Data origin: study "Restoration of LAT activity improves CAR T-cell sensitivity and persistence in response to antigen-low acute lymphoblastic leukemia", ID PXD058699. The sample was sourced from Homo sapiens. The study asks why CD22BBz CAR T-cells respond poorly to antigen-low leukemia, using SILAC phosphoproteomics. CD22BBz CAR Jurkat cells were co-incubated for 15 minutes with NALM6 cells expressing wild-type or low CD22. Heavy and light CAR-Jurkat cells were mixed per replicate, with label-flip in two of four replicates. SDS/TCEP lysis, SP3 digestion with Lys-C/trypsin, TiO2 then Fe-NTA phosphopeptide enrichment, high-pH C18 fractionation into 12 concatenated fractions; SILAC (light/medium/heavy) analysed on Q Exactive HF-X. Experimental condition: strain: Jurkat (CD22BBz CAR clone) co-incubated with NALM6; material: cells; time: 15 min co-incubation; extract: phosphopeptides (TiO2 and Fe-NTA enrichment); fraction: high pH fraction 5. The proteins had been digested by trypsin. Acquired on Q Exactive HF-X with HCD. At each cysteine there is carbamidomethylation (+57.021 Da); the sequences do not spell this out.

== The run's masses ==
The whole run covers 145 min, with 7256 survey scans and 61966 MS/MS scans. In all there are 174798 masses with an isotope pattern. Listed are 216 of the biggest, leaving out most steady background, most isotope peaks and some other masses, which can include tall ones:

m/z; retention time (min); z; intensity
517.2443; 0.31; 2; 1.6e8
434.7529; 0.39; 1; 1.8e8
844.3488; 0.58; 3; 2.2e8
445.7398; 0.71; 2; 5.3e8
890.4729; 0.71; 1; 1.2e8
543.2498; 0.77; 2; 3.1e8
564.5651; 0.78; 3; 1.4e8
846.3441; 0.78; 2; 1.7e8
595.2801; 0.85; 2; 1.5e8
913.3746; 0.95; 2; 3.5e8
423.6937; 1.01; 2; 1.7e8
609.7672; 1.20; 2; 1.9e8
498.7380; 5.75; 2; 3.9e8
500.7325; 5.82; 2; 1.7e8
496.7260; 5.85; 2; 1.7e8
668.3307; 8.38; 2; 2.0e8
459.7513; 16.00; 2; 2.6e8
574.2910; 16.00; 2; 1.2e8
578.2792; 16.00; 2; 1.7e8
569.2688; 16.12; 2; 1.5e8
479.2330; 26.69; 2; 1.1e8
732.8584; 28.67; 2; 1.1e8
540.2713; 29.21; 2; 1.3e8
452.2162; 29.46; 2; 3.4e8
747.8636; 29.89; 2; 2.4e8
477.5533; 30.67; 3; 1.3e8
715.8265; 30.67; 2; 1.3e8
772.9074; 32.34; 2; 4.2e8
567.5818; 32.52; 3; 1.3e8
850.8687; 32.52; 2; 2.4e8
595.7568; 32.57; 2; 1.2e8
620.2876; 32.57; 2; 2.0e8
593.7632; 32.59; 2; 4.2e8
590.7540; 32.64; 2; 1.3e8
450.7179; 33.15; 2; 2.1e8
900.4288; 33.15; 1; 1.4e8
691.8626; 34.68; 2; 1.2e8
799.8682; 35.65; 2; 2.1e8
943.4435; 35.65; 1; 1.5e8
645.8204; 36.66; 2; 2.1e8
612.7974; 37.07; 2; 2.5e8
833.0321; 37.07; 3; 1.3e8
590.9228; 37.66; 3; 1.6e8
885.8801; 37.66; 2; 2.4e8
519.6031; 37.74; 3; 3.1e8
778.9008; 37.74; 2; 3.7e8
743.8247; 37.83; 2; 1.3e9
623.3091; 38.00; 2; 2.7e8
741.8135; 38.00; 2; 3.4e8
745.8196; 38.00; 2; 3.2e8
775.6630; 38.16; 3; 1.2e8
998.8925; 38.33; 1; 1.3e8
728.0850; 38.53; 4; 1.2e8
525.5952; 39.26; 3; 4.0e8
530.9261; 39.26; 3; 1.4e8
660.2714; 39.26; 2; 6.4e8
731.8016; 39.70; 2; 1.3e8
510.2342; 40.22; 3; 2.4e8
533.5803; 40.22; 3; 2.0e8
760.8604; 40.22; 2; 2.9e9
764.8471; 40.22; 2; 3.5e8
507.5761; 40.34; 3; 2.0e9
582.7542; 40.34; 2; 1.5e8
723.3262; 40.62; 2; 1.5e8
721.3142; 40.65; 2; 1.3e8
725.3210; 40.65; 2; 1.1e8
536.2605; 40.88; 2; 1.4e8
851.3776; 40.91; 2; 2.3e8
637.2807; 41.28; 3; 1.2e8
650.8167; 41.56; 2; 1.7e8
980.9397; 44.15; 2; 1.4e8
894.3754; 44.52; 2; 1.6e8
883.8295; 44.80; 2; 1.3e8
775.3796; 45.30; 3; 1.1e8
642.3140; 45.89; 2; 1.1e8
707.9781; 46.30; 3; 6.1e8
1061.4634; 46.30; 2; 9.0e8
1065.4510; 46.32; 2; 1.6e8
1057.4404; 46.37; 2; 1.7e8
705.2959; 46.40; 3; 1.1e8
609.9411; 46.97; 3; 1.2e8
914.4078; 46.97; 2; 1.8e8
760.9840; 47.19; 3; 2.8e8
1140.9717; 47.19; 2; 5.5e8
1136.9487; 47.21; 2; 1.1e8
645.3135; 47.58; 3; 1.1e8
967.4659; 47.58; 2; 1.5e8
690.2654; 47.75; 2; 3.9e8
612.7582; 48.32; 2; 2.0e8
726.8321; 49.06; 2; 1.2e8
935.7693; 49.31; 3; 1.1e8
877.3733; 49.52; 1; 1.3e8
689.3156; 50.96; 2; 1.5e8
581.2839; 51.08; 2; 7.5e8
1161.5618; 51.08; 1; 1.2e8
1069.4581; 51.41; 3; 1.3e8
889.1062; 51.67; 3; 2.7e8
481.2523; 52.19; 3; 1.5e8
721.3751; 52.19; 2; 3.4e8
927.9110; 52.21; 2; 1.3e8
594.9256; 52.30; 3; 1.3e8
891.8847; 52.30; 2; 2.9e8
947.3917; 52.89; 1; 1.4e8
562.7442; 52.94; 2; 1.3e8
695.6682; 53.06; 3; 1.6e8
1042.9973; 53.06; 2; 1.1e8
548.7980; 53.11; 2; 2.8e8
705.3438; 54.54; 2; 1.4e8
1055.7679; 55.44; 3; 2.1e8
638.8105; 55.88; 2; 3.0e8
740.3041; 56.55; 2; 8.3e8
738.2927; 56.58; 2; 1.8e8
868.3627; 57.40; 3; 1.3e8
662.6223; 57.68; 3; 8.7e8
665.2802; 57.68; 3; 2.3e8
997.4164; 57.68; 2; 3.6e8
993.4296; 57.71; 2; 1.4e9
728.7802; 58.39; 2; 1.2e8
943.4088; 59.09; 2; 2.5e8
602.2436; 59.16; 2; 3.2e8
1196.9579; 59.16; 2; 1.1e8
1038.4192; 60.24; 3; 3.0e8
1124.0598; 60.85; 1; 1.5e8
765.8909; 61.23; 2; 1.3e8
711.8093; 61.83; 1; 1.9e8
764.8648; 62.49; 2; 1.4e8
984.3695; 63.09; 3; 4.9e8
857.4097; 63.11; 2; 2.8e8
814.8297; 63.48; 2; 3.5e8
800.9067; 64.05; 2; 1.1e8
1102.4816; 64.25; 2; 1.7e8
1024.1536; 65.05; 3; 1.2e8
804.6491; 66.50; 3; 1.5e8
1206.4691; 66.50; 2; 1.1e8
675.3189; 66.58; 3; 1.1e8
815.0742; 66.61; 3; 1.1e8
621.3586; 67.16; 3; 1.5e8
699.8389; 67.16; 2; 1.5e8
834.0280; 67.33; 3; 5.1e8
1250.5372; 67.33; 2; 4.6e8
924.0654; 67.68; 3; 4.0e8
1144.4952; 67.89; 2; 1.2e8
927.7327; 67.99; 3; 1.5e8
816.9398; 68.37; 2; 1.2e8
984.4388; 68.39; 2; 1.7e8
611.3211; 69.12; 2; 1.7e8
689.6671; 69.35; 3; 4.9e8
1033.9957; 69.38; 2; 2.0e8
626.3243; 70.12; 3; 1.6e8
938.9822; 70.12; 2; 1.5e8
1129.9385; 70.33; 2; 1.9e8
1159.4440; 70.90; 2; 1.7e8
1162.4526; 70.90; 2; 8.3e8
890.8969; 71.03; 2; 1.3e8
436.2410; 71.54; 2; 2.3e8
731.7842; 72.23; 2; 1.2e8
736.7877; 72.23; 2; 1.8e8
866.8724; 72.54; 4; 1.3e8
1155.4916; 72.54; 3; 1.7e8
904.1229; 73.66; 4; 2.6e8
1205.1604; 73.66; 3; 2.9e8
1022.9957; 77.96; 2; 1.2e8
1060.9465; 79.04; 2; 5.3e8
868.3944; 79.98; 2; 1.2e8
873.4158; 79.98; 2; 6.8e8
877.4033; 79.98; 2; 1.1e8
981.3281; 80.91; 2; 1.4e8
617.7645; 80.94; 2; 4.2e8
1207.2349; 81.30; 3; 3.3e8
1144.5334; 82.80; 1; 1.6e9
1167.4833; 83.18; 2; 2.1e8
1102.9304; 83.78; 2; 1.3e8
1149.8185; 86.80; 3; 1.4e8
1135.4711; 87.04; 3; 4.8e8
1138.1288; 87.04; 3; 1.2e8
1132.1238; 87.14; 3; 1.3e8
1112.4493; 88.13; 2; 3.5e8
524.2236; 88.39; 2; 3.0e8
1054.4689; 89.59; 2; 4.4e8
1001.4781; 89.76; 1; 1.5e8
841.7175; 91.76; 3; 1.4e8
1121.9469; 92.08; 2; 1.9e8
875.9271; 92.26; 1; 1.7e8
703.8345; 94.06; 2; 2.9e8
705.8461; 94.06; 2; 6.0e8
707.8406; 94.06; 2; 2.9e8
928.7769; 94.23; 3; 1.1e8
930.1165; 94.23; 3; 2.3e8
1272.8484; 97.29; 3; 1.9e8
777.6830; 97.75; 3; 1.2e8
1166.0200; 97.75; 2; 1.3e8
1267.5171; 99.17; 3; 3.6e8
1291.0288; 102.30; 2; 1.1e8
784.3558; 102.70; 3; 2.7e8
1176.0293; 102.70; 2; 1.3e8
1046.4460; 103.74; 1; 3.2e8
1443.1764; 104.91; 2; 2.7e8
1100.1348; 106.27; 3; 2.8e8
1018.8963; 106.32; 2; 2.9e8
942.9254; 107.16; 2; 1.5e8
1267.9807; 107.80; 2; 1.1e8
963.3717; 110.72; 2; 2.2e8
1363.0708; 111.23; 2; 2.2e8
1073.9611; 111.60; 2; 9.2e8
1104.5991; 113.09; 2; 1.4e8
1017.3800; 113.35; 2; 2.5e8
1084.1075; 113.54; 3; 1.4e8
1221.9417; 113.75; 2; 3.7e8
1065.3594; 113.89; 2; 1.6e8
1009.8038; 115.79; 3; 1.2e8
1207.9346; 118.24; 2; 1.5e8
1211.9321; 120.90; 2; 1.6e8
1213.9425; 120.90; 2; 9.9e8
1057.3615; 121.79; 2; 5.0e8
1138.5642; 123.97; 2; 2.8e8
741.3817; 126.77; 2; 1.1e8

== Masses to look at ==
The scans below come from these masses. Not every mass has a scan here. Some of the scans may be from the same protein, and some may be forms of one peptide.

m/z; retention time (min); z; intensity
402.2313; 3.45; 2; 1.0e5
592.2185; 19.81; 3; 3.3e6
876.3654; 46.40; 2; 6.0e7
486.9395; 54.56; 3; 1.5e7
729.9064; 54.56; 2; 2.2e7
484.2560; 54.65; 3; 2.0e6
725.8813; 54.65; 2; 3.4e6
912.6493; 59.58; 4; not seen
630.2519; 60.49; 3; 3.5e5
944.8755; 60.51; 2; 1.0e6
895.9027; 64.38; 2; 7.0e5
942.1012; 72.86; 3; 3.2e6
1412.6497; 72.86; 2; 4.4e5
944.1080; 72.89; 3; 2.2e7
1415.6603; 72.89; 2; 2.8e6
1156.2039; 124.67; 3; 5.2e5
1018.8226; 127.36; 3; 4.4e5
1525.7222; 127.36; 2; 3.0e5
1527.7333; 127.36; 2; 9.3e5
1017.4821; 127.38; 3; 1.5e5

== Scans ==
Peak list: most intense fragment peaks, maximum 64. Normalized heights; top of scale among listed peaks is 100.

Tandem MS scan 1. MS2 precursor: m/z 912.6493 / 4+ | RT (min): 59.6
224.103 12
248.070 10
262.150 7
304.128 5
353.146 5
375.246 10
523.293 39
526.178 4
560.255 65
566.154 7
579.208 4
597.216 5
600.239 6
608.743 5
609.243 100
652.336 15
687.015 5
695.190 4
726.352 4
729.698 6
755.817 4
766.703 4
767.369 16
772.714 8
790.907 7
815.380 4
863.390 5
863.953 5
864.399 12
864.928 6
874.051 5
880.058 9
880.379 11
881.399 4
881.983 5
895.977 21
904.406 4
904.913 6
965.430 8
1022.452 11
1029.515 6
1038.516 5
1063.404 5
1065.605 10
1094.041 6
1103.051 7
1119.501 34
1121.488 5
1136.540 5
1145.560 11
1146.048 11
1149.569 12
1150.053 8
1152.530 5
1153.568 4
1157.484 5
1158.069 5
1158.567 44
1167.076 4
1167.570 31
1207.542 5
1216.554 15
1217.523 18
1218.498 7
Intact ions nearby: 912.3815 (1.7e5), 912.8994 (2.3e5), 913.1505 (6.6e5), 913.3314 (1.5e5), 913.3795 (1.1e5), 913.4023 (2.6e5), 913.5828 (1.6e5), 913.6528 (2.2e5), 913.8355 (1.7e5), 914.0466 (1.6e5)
Annotated peaks:
ion	m/z
y5	523.293
y5++	262.150
y6 +E	652.336
y7 +D	767.369
y9 +S(+79.97)E	1063.404
y11++ +PG	609.243
b18++	1029.515
y9-H3PO4	965.430
y10-H3PO4	1022.452
y11-H3PO4	1119.501
y11-H3PO4++	560.255
y11-H2O++	600.239
b21-H3PO4++	1167.076
b21-NH3++	1207.542
PGS(+79.97)ED internal	566.154
PGS(+79.97)EDE internal	695.190
Best candidate: K(+4.03)ER(+6.02)PLSQTNGAHYS(+79.97)PLTSDEEPGS(+79.97)EDEPSSAR(+6.02)
Posterior probability: 45%
Other possibilities: K(+4.03)ER(+6.02)PLSQTNGAHYSPLTS(+79.97)DEEPGS(+79.97)EDEPSSAR(+6.02) [5%]

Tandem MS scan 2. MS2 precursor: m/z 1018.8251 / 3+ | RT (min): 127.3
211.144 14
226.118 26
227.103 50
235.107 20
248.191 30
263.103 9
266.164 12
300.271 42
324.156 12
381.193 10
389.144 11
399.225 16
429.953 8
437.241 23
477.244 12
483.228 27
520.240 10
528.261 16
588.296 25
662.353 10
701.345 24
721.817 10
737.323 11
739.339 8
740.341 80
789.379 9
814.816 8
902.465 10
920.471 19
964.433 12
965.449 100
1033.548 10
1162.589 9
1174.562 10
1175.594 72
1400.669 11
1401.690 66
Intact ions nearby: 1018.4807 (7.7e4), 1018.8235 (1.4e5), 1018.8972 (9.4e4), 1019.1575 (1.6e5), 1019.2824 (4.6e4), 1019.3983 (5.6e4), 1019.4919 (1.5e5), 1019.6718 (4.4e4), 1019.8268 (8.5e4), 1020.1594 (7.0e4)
Annotated peaks:
ion	m/z
y2 +DK(+4.03)	266.164
y3 +D	381.193
y4 +F	528.261
y6 +PD	740.341
y8 +PQ	965.449
y8++	483.228
y10 +PL	1175.594
y10++	588.296
y12 +PE	1401.690
y12++	701.345
b2 +DF	263.103
b5 +SGL	520.240
b9	920.471
b10 +L	1033.548
b11 +E	1162.589
b4-H2O	389.144
b8-H2O	789.379
b9-H2O	902.465
a2	235.107
PL internal	211.144
PQ internal	226.118
PE internal	227.103
PEP internal	324.156
PEPL internal	437.241
PEPLPQ internal	662.353
Best candidate: DFSGLSSLLLEQS(+79.97)PVPEPLPQPDFDDK(+4.03)
Posterior probability: 90%

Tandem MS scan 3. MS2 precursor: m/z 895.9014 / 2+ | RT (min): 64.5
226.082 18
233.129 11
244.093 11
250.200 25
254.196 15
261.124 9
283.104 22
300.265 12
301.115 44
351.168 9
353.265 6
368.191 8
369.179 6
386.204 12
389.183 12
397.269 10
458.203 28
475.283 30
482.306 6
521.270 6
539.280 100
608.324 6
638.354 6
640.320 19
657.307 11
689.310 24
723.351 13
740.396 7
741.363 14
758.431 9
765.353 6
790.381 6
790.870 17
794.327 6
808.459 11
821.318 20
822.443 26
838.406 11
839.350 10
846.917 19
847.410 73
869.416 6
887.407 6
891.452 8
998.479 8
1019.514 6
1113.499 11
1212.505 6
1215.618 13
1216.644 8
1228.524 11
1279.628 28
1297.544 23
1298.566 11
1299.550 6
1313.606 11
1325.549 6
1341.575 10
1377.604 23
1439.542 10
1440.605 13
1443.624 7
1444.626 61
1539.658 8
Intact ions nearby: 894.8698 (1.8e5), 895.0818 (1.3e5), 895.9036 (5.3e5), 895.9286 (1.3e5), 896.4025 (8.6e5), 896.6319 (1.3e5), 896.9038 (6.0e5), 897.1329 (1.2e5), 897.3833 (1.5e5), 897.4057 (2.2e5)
Annotated peaks:
ion	m/z
y5	539.280
y6 +V	638.354
y8 +PS	822.443
y12	1377.604
y12++	689.310
b2 +EN	244.093
b3 +G	301.115
y5-CH4SO	475.283
y5-H2O	521.270
y9-H3PO4	891.452
y10-H3PO4	1019.514
y12-H3PO4	1279.628
y12-CH4SO	1313.606
y12-H3PO4++	640.320
y12-CH4SO++	657.307
y14-H2O++	765.353
b2-H2O	226.082
b3-H2O	283.104
precursor-H3PO4++	846.917
PYQ internal	389.183
Best candidate: ENGLPYQS(+79.97)PSVPGSM(+15.99)K(+4.03)
Posterior probability: 99%

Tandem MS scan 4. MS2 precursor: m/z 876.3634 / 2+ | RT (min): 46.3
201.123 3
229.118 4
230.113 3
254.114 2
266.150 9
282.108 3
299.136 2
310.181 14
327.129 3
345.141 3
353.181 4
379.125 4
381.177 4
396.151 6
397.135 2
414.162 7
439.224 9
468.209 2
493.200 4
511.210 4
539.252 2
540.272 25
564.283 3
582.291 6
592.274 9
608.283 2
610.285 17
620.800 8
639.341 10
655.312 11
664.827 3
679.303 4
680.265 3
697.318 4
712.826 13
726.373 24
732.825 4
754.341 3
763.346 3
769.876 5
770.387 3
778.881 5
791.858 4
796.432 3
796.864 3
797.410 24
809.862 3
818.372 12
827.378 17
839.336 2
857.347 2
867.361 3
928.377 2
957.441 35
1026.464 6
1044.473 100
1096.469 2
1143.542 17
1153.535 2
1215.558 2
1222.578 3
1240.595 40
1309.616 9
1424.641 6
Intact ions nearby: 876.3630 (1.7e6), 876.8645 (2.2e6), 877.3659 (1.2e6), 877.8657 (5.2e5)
Annotated peaks:
ion	m/z
y2 +ER(+6.02)	310.181
y3 +E	439.224
y4 +T	540.272
y5 +V	639.341
y6 +S	726.373
y7 +A	797.410
y8 +C	957.441
y9 +S	1044.473
y10 +V	1143.542
y11 +P	1240.595
y11++	620.800
b3 +AGT	230.113
b4 +D	345.141
y9-H2O	1026.464
y11-H2O	1222.578
y12-H3PO4	1309.616
y12-H3PO4++	655.312
y13-H3PO4	1424.641
y13-H3PO4++	712.826
y14-H3PO4++	763.346
y15-H3PO4++	791.858
b4-H2O	327.129
b5-H3PO4	414.162
b6-H3PO4	511.210
b7-H3PO4	610.285
b8-H3PO4	697.318
b9-H3PO4	857.347
b10-H3PO4	928.377
precursor-H3PO4++	827.378
precursor-H2O++	867.361
VT internal	201.123
Best candidate: AGTDS(+79.97)PVSCASVTEER(+6.02)
Posterior probability: 99%

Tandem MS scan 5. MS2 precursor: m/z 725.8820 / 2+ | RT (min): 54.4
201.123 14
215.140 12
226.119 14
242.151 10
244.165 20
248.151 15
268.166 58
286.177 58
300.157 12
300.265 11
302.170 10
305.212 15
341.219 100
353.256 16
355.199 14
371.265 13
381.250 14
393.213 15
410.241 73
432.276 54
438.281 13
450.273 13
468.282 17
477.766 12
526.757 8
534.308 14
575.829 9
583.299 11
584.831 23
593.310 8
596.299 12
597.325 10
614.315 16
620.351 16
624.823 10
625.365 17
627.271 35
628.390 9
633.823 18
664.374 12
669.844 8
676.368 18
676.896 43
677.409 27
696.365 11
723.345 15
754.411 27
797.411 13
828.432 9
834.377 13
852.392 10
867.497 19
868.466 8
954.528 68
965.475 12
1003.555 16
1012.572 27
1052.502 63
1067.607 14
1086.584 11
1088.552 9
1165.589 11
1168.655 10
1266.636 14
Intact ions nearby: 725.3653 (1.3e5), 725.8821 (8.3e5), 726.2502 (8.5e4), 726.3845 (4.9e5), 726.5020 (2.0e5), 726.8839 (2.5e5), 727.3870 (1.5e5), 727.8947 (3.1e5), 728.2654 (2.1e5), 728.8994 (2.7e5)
Annotated peaks:
ion	m/z
y2 +PK	244.165
y3 +P	341.219
y6 +SKS(+79.97)	723.345
y7 +E	852.392
y8 +L	965.475
y9 +S	1052.502
y9++	526.757
y10 +I	1165.589
y10++	583.299
y11 +T	1266.636
y11++	633.823
b3 +IAT	286.177
y4-H3PO4	410.241
y6-H3PO4	625.365
y7-H3PO4	754.411
y7-H2O	834.377
y8-H3PO4	867.497
y9-H3PO4	954.528
y9-H3PO4++	477.766
y10-H3PO4	1067.607
y10-H3PO4++	534.308
y11-H3PO4	1168.655
y11-H3PO4++	584.831
y11-H2O++	624.823
y12-H3PO4++	620.351
b3-H2O	268.166
b4-H2O	381.250
b5-H2O	468.282
b10-H3PO4	1012.572
precursor-H3PO4++	676.896
IS internal	201.123
TI internal	215.140
TIS internal	302.170
Best candidate: IATISLESKS(+79.97)PPK
Posterior probability: 95%

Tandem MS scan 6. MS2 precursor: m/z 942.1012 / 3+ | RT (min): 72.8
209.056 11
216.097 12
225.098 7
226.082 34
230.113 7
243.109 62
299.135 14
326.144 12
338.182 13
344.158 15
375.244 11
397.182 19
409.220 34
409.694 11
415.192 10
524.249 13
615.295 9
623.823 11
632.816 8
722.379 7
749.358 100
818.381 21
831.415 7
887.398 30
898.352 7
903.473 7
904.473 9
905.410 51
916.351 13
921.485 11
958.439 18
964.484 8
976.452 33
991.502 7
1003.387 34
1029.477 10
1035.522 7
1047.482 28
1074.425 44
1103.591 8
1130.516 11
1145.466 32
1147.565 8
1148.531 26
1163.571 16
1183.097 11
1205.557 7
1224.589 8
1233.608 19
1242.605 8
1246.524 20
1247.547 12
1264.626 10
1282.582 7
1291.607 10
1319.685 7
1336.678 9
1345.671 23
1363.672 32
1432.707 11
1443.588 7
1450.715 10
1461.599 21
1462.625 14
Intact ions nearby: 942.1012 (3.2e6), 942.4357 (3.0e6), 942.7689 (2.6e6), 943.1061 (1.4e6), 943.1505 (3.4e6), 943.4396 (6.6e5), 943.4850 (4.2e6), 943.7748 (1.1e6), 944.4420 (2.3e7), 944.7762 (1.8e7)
Annotated peaks:
ion	m/z
y2 +YR	338.182
y3 +A	409.220
y4 +D	524.249
y6 +PQ	749.358
y7 +S(+79.97)	916.351
y8 +S	1003.387
y9 +A	1074.425
y10 +A	1145.466
y11 +T	1246.524
y13 +SQ	1461.599
y22++	1205.557
y24++ +TA	1291.607
b2 +NQ	243.109
b3 +T	344.158
b4 +A	415.192
b9	964.484
b10 +A	1035.522
b11 +Q	1163.571
b12 +T	1264.626
b12++	632.816
b14 +VS	1450.715
y7-H3PO4	818.381
y7-H2O	898.352
y7-H3PO4++	409.694
y8-H3PO4	905.410
y9-H3PO4	976.452
y10-H3PO4	1047.482
y11-H3PO4	1148.531
y13-H2O	1443.588
y24-H3PO4++	1242.605
y24-H2O++	1282.582
b2-H2O	225.098
b2-NH3	226.082
b3-H2O	326.144
b4-H2O	397.182
b13-H2O	1345.671
b14-H2O	1432.707
b16-H2O++	831.415
b20-H2O++	1029.477
SQ internal	216.097
QT internal	230.113
Best candidate: NQTALDALHAQTVSQTAASS(+79.97)PQDAYR
Posterior probability: 99%

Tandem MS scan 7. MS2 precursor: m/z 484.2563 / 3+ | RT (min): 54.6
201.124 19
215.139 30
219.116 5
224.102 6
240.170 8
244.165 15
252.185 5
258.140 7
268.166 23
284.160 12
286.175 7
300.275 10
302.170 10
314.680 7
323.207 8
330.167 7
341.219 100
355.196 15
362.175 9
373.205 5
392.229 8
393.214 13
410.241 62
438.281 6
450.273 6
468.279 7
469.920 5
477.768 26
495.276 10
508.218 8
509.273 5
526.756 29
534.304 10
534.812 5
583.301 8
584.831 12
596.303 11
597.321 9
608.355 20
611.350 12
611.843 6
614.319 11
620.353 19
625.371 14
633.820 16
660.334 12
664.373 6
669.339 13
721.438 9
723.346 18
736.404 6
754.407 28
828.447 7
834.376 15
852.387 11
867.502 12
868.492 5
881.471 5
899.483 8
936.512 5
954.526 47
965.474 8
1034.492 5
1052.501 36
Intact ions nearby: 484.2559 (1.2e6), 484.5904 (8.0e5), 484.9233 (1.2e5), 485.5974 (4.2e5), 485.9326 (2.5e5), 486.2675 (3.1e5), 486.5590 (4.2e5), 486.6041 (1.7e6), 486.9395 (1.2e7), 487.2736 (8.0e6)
Same neutral mass as scan 5, at another charge and at about the same time. Shared peaks include scan 5's y3, y6, y7, y8, y9, y9++, y10++ and y11++.
Annotated peaks:
ion	m/z
y2 +PK	244.165
y3 +P	341.219
y4 +S(+79.97)	508.218
y6 +SK	723.346
y6++	362.175
y7 +E	852.387
y8 +L	965.474
y9 +S	1052.501
y9++	526.756
y10++ +I	583.301
y11++ +T	633.820
y12++ +A	669.339
b3 +IAT	286.175
y3-H2O	323.207
y4-H3PO4	410.241
y6-H3PO4	625.371
y7-H3PO4	754.407
y7-H2O	834.376
y8-H3PO4	867.502
y9-H3PO4	954.526
y9-H2O	1034.492
y9-H3PO4++	477.768
y10-H3PO4++	534.304
y11-H3PO4++	584.831
y12-H3PO4++	620.353
y12-H2O++	660.334
b3-H2O	268.166
b5-H2O	468.279
IS internal	201.124
TI internal	215.139
TIS-H2O internal	284.160
TIS internal	302.170
SLE internal	330.167
Best candidate: IATISLESKS(+79.97)PPK
Posterior probability: 98%

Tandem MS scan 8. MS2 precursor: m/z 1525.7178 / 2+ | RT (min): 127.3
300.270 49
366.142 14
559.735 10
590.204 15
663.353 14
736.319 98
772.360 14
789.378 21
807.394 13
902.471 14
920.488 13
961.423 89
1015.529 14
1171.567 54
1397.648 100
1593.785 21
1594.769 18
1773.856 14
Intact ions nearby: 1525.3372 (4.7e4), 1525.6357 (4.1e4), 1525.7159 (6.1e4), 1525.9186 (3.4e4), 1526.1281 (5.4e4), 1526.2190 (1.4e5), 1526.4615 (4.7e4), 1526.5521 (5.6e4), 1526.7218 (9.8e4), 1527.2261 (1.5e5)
Compared with scan 2, this peptide measures about 4.03 Da lighter. The peaks in common include scan 2's b9. Moved by the same mass: scan 2's y6 to 736.319, y8 to 961.423, y10 to 1171.567, y12 to 1397.648.
Annotated peaks:
ion	m/z
y6	736.319
y8 +PQ	961.423
y10 +PL	1171.567
y12 +PE	1397.648
y14 +PV	1593.785
b8	807.394
b9 +L	920.488
b8-H2O	789.378
b9-H2O	902.471
Best candidate: DFSGLSSLLLEQS(+79.97)PVPEPLPQPDFDDK
Posterior probability: 90%

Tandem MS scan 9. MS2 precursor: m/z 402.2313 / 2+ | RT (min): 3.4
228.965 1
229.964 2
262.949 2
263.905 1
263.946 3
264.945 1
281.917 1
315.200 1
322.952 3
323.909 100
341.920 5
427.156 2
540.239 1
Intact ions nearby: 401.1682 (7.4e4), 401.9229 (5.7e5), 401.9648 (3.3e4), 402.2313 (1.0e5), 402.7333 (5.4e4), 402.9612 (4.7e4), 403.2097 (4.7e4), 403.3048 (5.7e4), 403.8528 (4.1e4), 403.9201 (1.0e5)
Annotated peaks:
ion	m/z
y5++	315.200
b4	427.156
b5 +L	540.239
Best candidate: SSHDLLK(+4.03)
Posterior probability: 80%

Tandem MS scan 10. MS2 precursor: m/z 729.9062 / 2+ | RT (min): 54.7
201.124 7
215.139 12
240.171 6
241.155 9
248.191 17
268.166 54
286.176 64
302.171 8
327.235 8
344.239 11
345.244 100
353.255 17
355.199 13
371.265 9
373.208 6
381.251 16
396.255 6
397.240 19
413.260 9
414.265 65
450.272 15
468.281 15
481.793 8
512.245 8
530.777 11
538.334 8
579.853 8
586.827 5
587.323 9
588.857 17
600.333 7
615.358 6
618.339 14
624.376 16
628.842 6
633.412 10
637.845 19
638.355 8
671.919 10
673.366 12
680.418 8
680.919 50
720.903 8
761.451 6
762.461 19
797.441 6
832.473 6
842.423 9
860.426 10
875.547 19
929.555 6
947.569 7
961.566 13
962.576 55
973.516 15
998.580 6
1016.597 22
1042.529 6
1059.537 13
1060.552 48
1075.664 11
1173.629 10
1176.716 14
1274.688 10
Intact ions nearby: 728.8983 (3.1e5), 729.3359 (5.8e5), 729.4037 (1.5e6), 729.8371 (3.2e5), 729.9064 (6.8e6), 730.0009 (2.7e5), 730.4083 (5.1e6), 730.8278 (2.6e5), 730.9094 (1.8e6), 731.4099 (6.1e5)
Against scan 5, the neutral mass is about 8.05 Da heavier. The peaks in common include that scan's b3. Shifted by that mass, divided by the ion's charge: that scan's y7 to 860.426, y8 to 973.516, y9 to 1060.552, y9++ to 530.777, y10 to 1173.629.
Annotated peaks:
ion	m/z
y2 +PK(+4.03)	248.191
y3 +P	345.244
y4 +S(+79.97)	512.245
y7 +ESK(+4.03)	860.426
y8 +L	973.516
y9 +S	1060.552
y9++	530.777
y10 +I	1173.629
y10++	587.323
y11 +T	1274.688
y11++	637.845
y12++ +A	673.366
b3 +IAT	286.176
b9	947.569
y3-H2O	327.235
y4-H3PO4	414.265
y6-H3PO4	633.412
y7-H3PO4	762.461
y7-H2O	842.423
y8-H3PO4	875.547
y9-H3PO4	962.576
y9-H2O	1042.529
y9-H3PO4++	481.793
y10-H3PO4	1075.664
y10-H3PO4++	538.334
y11-H3PO4	1176.716
y11-H3PO4++	588.857
y11-H2O++	628.842
y12-H3PO4++	624.376
b3-H2O	268.166
b4-H2O	381.251
b5-H2O	468.281
b8-H2O	797.441
b9-H2O	929.555
b10-H3PO4	1016.597
precursor-H3PO4++	680.919
precursor-H2O++	720.903
IS internal	201.124
TI internal	215.139
TIS internal	302.171
ATIS internal	373.208
Best candidate: IATISLESK(+4.03)S(+79.97)PPK(+4.03)
Posterior probability: 95%

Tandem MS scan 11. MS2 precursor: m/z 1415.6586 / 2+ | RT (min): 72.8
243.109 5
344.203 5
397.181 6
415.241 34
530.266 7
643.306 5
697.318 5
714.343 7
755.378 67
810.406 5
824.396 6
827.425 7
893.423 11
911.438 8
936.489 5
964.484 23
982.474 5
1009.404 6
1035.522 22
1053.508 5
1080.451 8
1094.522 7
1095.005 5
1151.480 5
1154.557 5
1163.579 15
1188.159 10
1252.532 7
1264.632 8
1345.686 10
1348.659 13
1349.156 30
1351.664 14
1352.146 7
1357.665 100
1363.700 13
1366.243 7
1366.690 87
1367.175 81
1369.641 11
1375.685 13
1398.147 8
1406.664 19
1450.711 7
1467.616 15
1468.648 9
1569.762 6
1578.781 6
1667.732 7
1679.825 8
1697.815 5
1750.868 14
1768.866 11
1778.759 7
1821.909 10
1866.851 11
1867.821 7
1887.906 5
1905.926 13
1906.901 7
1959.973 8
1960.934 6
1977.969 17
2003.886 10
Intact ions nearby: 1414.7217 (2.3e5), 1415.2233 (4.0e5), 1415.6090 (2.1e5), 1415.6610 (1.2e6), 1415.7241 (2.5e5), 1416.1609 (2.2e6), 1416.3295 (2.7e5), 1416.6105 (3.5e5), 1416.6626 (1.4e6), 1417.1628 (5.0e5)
Against scan 6, this peptide measures about 6.02 Da heavier. The peaks in common include that scan's b2, b9, b10, b11, b12 and b14. Moved by the same mass: scan 6's y2 to 344.203, y3 to 415.241, y4 to 530.266, y6 to 755.378, y8 to 1009.404.
Annotated peaks:
ion	m/z
y2 +YR(+6.02)	344.203
y3 +A	415.241
y4 +D	530.266
y6 +PQ	755.378
y8 +SS(+79.97)	1009.404
y9 +A	1080.451
y10 +A	1151.480
y11 +T	1252.532
y13 +SQ	1467.616
y15 +TV	1667.732
y17 +AQ	1866.851
y18 +H	2003.886
y20++ +AL	1094.522
b2 +NQ	243.109
b6	643.306
b7 +A	714.343
b8 +L	827.425
b9 +H	964.484
b10 +A	1035.522
b11 +Q	1163.579
b12 +T	1264.632
b13 +V	1363.700
b14 +S	1450.711
b15 +Q	1578.781
b16 +T	1679.825
b17 +A	1750.868
b18 +A	1821.909
y7-H3PO4	824.396
y8-H3PO4	911.438
y9-H3PO4	982.474
y10-H3PO4	1053.508
y11-H3PO4	1154.557
y13-H3PO4	1369.641
y15-H3PO4	1569.762
y16-H3PO4	1697.815
y16-NH3	1778.759
y17-H3PO4	1768.866
y18-H3PO4	1905.926
b4-H2O	397.181
b7-NH3	697.318
b8-NH3	810.406
b13-H2O	1345.686
b20-H3PO4	1977.969
a9	936.489
precursor-H3PO4++	1366.690
precursor-H2O++	1406.664
Best candidate: NQTALDALHAQTVSQTAASS(+79.97)PQDAYR(+6.02)
Posterior probability: 98%

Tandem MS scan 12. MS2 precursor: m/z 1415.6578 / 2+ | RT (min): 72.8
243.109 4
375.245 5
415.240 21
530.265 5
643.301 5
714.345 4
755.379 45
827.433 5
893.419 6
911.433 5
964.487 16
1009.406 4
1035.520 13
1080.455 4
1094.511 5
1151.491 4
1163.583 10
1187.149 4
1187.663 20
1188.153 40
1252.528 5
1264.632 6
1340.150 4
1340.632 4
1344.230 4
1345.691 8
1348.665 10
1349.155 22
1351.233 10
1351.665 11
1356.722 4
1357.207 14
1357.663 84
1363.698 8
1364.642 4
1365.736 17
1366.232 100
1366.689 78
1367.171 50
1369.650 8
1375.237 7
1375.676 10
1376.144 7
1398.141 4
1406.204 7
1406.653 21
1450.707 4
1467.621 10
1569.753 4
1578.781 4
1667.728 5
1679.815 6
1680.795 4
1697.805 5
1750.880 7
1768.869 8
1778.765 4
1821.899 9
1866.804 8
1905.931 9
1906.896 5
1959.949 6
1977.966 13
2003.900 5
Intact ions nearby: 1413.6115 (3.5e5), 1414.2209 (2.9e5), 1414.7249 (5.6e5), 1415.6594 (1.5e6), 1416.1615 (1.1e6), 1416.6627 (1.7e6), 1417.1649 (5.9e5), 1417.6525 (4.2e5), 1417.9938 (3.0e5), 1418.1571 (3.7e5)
The same precursor as scan 11 and at about the same time. Shared peaks include scan 11's y8, y9, y10, y11, y13, y15, y18 and y20++.
Annotated peaks:
ion	m/z
y3 +AYR(+6.02)	415.240
y4 +D	530.265
y6 +PQ	755.379
y8 +SS(+79.97)	1009.406
y9 +A	1080.455
y10 +A	1151.491
y11 +T	1252.528
y13 +SQ	1467.621
y15 +TV	1667.728
y17 +AQ	1866.804
y18 +H	2003.900
y20++ +AL	1094.511
b2 +NQ	243.109
b6	643.301
b7 +A	714.345
b8 +L	827.433
b9 +H	964.487
b10 +A	1035.520
b11 +Q	1163.583
b12 +T	1264.632
b13 +V	1363.698
b14 +S	1450.707
b15 +Q	1578.781
b16 +T	1679.815
b17 +A	1750.880
b18 +A	1821.899
y8-H3PO4	911.433
y13-H3PO4	1369.650
y15-H3PO4	1569.753
y16-H3PO4	1697.805
y16-NH3	1778.765
y17-H3PO4	1768.869
y18-H3PO4	1905.931
b13-H2O	1345.691
b20-H3PO4	1977.966
precursor-H3PO4++	1366.689
precursor-H2O++	1406.653
Best candidate: NQTALDALHAQTVSQTAASS(+79.97)PQDAYR(+6.02)
Posterior probability: 95%

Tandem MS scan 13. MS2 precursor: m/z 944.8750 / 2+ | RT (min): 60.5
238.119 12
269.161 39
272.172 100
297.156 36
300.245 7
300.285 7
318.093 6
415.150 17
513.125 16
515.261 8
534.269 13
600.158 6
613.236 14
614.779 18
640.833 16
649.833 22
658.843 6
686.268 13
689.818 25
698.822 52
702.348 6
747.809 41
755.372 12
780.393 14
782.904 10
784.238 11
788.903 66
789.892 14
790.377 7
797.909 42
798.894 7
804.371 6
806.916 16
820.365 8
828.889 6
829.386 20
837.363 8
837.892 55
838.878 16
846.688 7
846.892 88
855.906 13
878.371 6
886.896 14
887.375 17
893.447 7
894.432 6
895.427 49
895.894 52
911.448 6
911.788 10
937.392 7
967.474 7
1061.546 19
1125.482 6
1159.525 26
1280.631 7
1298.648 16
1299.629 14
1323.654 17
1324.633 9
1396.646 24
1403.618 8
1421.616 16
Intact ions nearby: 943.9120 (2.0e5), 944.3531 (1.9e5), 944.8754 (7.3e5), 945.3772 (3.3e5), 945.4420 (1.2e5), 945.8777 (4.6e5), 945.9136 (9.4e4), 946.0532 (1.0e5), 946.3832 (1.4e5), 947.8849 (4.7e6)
Annotated peaks:
ion	m/z
y2 +PR	272.172
y5 +SSS(+79.97)	613.236
y10	1159.525
y13++ +PAS(+79.97)	747.809
y5-H3PO4	515.261
y7-NH3	837.363
y8-H3PO4	893.447
y10-H3PO4	1061.546
y11-H3PO4++	614.779
y13-H3PO4	1396.646
y13-H3PO4++	698.822
y14-H3PO4++	755.372
y15-H3PO4++	838.878
b3-H3PO4	297.156
b9-H3PO4	937.392
precursor-H3PO4++	895.894
Best candidate: NS(+79.97)LPAS(+79.97)PAHQLSSS(+79.97)PR
Posterior probability: 95%

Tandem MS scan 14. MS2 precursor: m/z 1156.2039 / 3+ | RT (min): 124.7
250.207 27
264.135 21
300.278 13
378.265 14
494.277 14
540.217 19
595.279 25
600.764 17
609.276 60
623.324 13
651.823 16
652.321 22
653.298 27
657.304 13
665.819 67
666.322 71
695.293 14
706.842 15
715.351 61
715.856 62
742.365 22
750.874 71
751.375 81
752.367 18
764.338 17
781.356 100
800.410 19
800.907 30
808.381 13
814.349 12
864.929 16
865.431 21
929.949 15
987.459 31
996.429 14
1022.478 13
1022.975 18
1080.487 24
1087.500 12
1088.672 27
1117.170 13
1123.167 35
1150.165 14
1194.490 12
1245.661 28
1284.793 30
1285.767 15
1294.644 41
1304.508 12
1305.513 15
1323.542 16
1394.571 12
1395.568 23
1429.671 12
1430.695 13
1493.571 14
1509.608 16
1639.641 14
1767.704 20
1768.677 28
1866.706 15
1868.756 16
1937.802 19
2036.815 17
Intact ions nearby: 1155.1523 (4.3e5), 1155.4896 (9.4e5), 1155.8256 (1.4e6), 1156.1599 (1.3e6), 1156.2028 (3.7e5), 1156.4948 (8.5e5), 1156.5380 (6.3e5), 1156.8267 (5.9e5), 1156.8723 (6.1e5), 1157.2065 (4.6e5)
Annotated peaks:
ion	m/z
y3 +VQK(+4.03)	378.265
y10	1088.672
y12 +PV	1284.793
y23++	1294.644
y23-H3PO4++	1245.661
b3-H3PO4	264.135
b5-H3PO4	540.217
b6-H3PO4	653.298
b7-H3PO4	781.356
Best candidate: S(+79.97)PPM(+15.99)ELQPPVS(+79.97)PQQSECNPVGALQELVVQK(+4.03)
Posterior probability: 45%
Other possibilities: S(+79.97)PPM(+15.99)ELQPPVSPQQS(+79.97)ECNPVGALQELVVQK(+4.03) [15%]

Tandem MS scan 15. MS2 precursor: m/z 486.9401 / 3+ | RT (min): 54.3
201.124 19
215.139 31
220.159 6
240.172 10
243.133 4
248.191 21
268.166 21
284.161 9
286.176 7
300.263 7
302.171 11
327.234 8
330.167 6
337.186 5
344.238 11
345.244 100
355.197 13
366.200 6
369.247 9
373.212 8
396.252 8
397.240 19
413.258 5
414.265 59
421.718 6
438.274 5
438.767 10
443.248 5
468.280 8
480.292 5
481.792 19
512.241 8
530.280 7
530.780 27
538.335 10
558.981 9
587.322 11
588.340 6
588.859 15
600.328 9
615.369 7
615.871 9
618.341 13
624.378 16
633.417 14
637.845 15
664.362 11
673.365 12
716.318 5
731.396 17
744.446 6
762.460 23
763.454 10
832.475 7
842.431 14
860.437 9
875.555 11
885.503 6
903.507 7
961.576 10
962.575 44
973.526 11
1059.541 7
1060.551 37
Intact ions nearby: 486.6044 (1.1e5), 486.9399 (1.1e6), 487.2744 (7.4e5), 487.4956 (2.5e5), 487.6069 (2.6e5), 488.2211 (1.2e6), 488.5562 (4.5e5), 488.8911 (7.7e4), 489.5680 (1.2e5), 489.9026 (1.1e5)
Same neutral mass as scan 10, at another charge and at about the same time. Shared peaks include that scan's y4, y7, y8, y9, y9++, y10++, y11++ and y12++.
Annotated peaks:
ion	m/z
y2 +PK(+4.03)	248.191
y3 +P	345.244
y4 +S(+79.97)	512.241
y6 +SK(+4.03)	731.396
y6++	366.200
y7 +E	860.437
y8 +L	973.526
y9 +S	1060.551
y9++	530.780
y10++ +I	587.322
y11++ +T	637.845
y12++ +A	673.365
b3 +IAT	286.176
y3-H2O	327.234
y4-H3PO4	414.265
y6-H3PO4	633.417
y7-H3PO4	762.460
y7-H2O	842.431
y7-H2O++	421.718
y8-H3PO4++	438.274
y9-H3PO4	962.575
y9-H3PO4++	481.792
y10-H3PO4++	538.335
y11-H3PO4++	588.859
y12-H3PO4++	624.378
y12-H2O++	664.362
b3-H2O	268.166
b5-H2O	468.280
IS internal	201.124
TI internal	215.139
SK(+4.03) internal	220.159
LE internal	243.133
TIS-H2O internal	284.161
TIS internal	302.171
SLE internal	330.167
ISLE internal	443.248
Best candidate: IATISLESK(+4.03)S(+79.97)PPK(+4.03)
Posterior probability: 98%

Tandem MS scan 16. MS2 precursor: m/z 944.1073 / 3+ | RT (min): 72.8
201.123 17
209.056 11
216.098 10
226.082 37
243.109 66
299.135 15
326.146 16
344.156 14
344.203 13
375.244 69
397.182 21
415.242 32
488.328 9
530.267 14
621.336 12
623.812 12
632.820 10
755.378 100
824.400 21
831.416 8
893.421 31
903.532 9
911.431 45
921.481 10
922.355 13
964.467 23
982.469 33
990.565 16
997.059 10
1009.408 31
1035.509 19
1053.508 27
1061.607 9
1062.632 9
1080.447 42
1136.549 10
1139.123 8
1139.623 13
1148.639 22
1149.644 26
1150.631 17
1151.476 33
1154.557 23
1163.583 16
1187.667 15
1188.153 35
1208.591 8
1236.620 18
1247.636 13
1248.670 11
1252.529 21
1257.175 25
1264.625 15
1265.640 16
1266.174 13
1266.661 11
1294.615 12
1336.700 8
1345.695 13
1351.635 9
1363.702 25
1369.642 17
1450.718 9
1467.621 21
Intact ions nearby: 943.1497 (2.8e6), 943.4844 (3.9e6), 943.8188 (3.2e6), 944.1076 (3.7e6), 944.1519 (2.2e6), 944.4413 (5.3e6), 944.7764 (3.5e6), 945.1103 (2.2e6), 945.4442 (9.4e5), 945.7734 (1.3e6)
The same neutral mass as scan 12, in a different charge state and at about the same time. Recurring here: that scan's y3, y4, y6, y8, y9, y10, y11 and y13.
Annotated peaks:
ion	m/z
y2 +YR(+6.02)	344.203
y3 +A	415.242
y4 +D	530.267
y6 +PQ	755.378
y8 +SS(+79.97)	1009.408
y9 +A	1080.447
y10 +A	1151.476
y11 +T	1252.529
y13 +SQ	1467.621
y24++	1294.615
b2 +NQ	243.109
b3 +T	344.156
b10	1035.509
b11 +Q	1163.583
b12 +T	1264.625
b12++	632.820
b13 +V	1363.702
b14 +S	1450.718
y7-H3PO4	824.400
y9-H3PO4	982.469
y10-H3PO4	1053.508
y11-H3PO4	1154.557
y13-H3PO4	1369.642
b2-NH3	226.082
b3-H2O	326.146
b4-H2O	397.182
b12-H2O++	623.812
b13-H2O	1345.695
b16-H2O++	831.416
TV internal	201.123
SQ internal	216.098
Best candidate: NQTALDALHAQTVSQTAASS(+79.97)PQDAYR(+6.02)
Posterior probability: 99%

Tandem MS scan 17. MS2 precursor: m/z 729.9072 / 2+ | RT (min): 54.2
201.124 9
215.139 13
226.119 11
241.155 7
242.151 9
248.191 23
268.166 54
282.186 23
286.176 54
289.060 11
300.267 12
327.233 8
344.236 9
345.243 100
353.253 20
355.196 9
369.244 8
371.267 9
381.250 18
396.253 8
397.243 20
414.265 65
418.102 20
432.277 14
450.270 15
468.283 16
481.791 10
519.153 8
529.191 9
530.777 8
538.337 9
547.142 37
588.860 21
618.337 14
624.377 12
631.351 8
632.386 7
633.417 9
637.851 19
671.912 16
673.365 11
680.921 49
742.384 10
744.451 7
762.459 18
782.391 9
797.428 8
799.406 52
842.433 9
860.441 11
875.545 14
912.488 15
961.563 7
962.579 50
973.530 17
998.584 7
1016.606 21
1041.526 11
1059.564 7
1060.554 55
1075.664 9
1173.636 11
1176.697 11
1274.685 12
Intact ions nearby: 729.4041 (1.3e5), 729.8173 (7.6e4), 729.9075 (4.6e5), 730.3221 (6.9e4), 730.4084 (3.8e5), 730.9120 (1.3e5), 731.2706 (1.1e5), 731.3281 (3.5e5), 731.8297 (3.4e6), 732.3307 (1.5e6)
Same neutral mass as scan 15, at another charge and at about the same time. A modification may sit on another residue here, which would move the fragments between the two sites. Shared peaks include that scan's y2, y3, y7, y8, y9, y9++, y11++ and y12++.
Annotated peaks:
ion	m/z
y2 +PK(+4.03)	248.191
y3 +P	345.243
y4 +S	432.277
y7 +ES(+79.97)K(+4.03)	860.441
y8 +L	973.530
y9 +S	1060.554
y9++	530.777
y10 +I	1173.636
y11 +T	1274.685
y11++	637.851
y12++ +A	673.365
b3 +IAT	286.176
y3-H2O	327.233
y4-H2O	414.265
y6-H3PO4	633.417
y7-H3PO4	762.459
y7-H2O	842.433
y8-H3PO4	875.545
y9-H3PO4	962.579
y9-H3PO4++	481.791
y10-H3PO4	1075.664
y10-H3PO4++	538.337
y11-H3PO4++	588.860
y12-H3PO4++	624.377
b3-H2O	268.166
b4-H2O	381.250
b5-H2O	468.283
precursor-H3PO4++	680.921
IS internal	201.124
TI internal	215.139
Best candidate: IATISLES(+79.97)K(+4.03)SPPK(+4.03)
Posterior probability: 80%
Other possibilities: IATISLESK(+4.03)S(+79.97)PPK(+4.03) [15%]

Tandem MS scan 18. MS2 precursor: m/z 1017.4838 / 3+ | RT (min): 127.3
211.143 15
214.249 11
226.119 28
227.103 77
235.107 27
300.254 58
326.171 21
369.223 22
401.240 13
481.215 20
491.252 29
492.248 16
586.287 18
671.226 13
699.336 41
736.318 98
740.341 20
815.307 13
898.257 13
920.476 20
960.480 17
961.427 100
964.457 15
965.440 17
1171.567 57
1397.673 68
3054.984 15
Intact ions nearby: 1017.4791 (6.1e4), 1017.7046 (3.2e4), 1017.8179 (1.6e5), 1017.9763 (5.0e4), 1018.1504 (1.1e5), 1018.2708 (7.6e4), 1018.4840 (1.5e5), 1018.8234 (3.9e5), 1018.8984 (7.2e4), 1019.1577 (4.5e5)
Same neutral mass as scan 8, at another charge and at about the same time. Shared peaks include that scan's b9, y6, y8, y10 and y12.
Annotated peaks:
ion	m/z
y6	736.318
y8 +PQ	961.427
y8++	481.215
y10 +PL	1171.567
y10++	586.287
y12 +PE	1397.673
y12++	699.336
b9	920.476
a2	235.107
PL internal	211.143
PQ internal	226.119
PE internal	227.103
VPE internal	326.171
LSSL internal	401.240
Best candidate: DFSGLSSLLLEQS(+79.97)PVPEPLPQPDFDDK
Posterior probability: 55%

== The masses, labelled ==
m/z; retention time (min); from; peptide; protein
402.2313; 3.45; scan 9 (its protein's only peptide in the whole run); SSHDLLK(+4.03) (uncertain); CWC27, if the peptide is right (rests on one peptide)
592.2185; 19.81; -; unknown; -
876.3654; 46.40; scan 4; AGTDS(+79.97)PVSCASVTEER(+6.02); CDCA2
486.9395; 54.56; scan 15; IATISLESK(+4.03)S(+79.97)PPK(+4.03); DOT1L
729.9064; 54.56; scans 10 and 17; IATISLESK(+4.03)S(+79.97)PPK(+4.03); DOT1L
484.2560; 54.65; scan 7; IATISLESKS(+79.97)PPK; DOT1L
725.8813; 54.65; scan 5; IATISLESKS(+79.97)PPK; DOT1L
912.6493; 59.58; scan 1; K(+4.03)ER(+6.02)PLSQTNGAHYS(+79.97)PLTSDEEPGS(+79.97)EDEPSSAR(+6.02) (only a guess); DOT1L, if the peptide is right
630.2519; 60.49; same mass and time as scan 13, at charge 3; NS(+79.97)LPAS(+79.97)PAHQLSSS(+79.97)PR; DOT1L
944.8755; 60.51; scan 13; NS(+79.97)LPAS(+79.97)PAHQLSSS(+79.97)PR; DOT1L
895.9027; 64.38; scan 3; ENGLPYQS(+79.97)PSVPGSM(+15.99)K(+4.03); DOT1L
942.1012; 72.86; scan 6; NQTALDALHAQTVSQTAASS(+79.97)PQDAYR; DOT1L
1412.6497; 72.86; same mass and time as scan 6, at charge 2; NQTALDALHAQTVSQTAASS(+79.97)PQDAYR; DOT1L
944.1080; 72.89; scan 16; NQTALDALHAQTVSQTAASS(+79.97)PQDAYR(+6.02); DOT1L
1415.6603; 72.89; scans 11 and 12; NQTALDALHAQTVSQTAASS(+79.97)PQDAYR(+6.02); DOT1L
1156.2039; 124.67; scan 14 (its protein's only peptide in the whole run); S(+79.97)PPM(+15.99)ELQPPVS(+79.97)PQQSECNPVGALQELVVQK(+4.03) (only a guess); TARBP2, if the peptide is right (rests on one peptide)
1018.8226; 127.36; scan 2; DFSGLSSLLLEQS(+79.97)PVPEPLPQPDFDDK(+4.03); CDCA2
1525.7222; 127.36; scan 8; DFSGLSSLLLEQS(+79.97)PVPEPLPQPDFDDK; CDCA2
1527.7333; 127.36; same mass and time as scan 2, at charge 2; DFSGLSSLLLEQS(+79.97)PVPEPLPQPDFDDK(+4.03); CDCA2
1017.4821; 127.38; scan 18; DFSGLSSLLLEQS(+79.97)PVPEPLPQPDFDDK (uncertain); CDCA2, if the peptide is right

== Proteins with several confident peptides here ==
- Scans 2, 4 and 8: 2 peptides of Cell division cycle-associated protein 2 (CDCA2, Q69YH5). These scans cover residues 425-451 and 706-721 of its 1023 residues. Scan 18 may belong here too.
- Scans 3, 5, 6, 7, 10, 11, 12, 13, 15, 16 and 17: 4 peptides of Histone-lysine N-methyltransferase, H3 lysine-79 specific (DOT1L, Q8TEK3). These scans cover residues 429-454, 809-824, 996-1011 and 1204-1216 of its 1537 residues. Scan 1 may belong here too.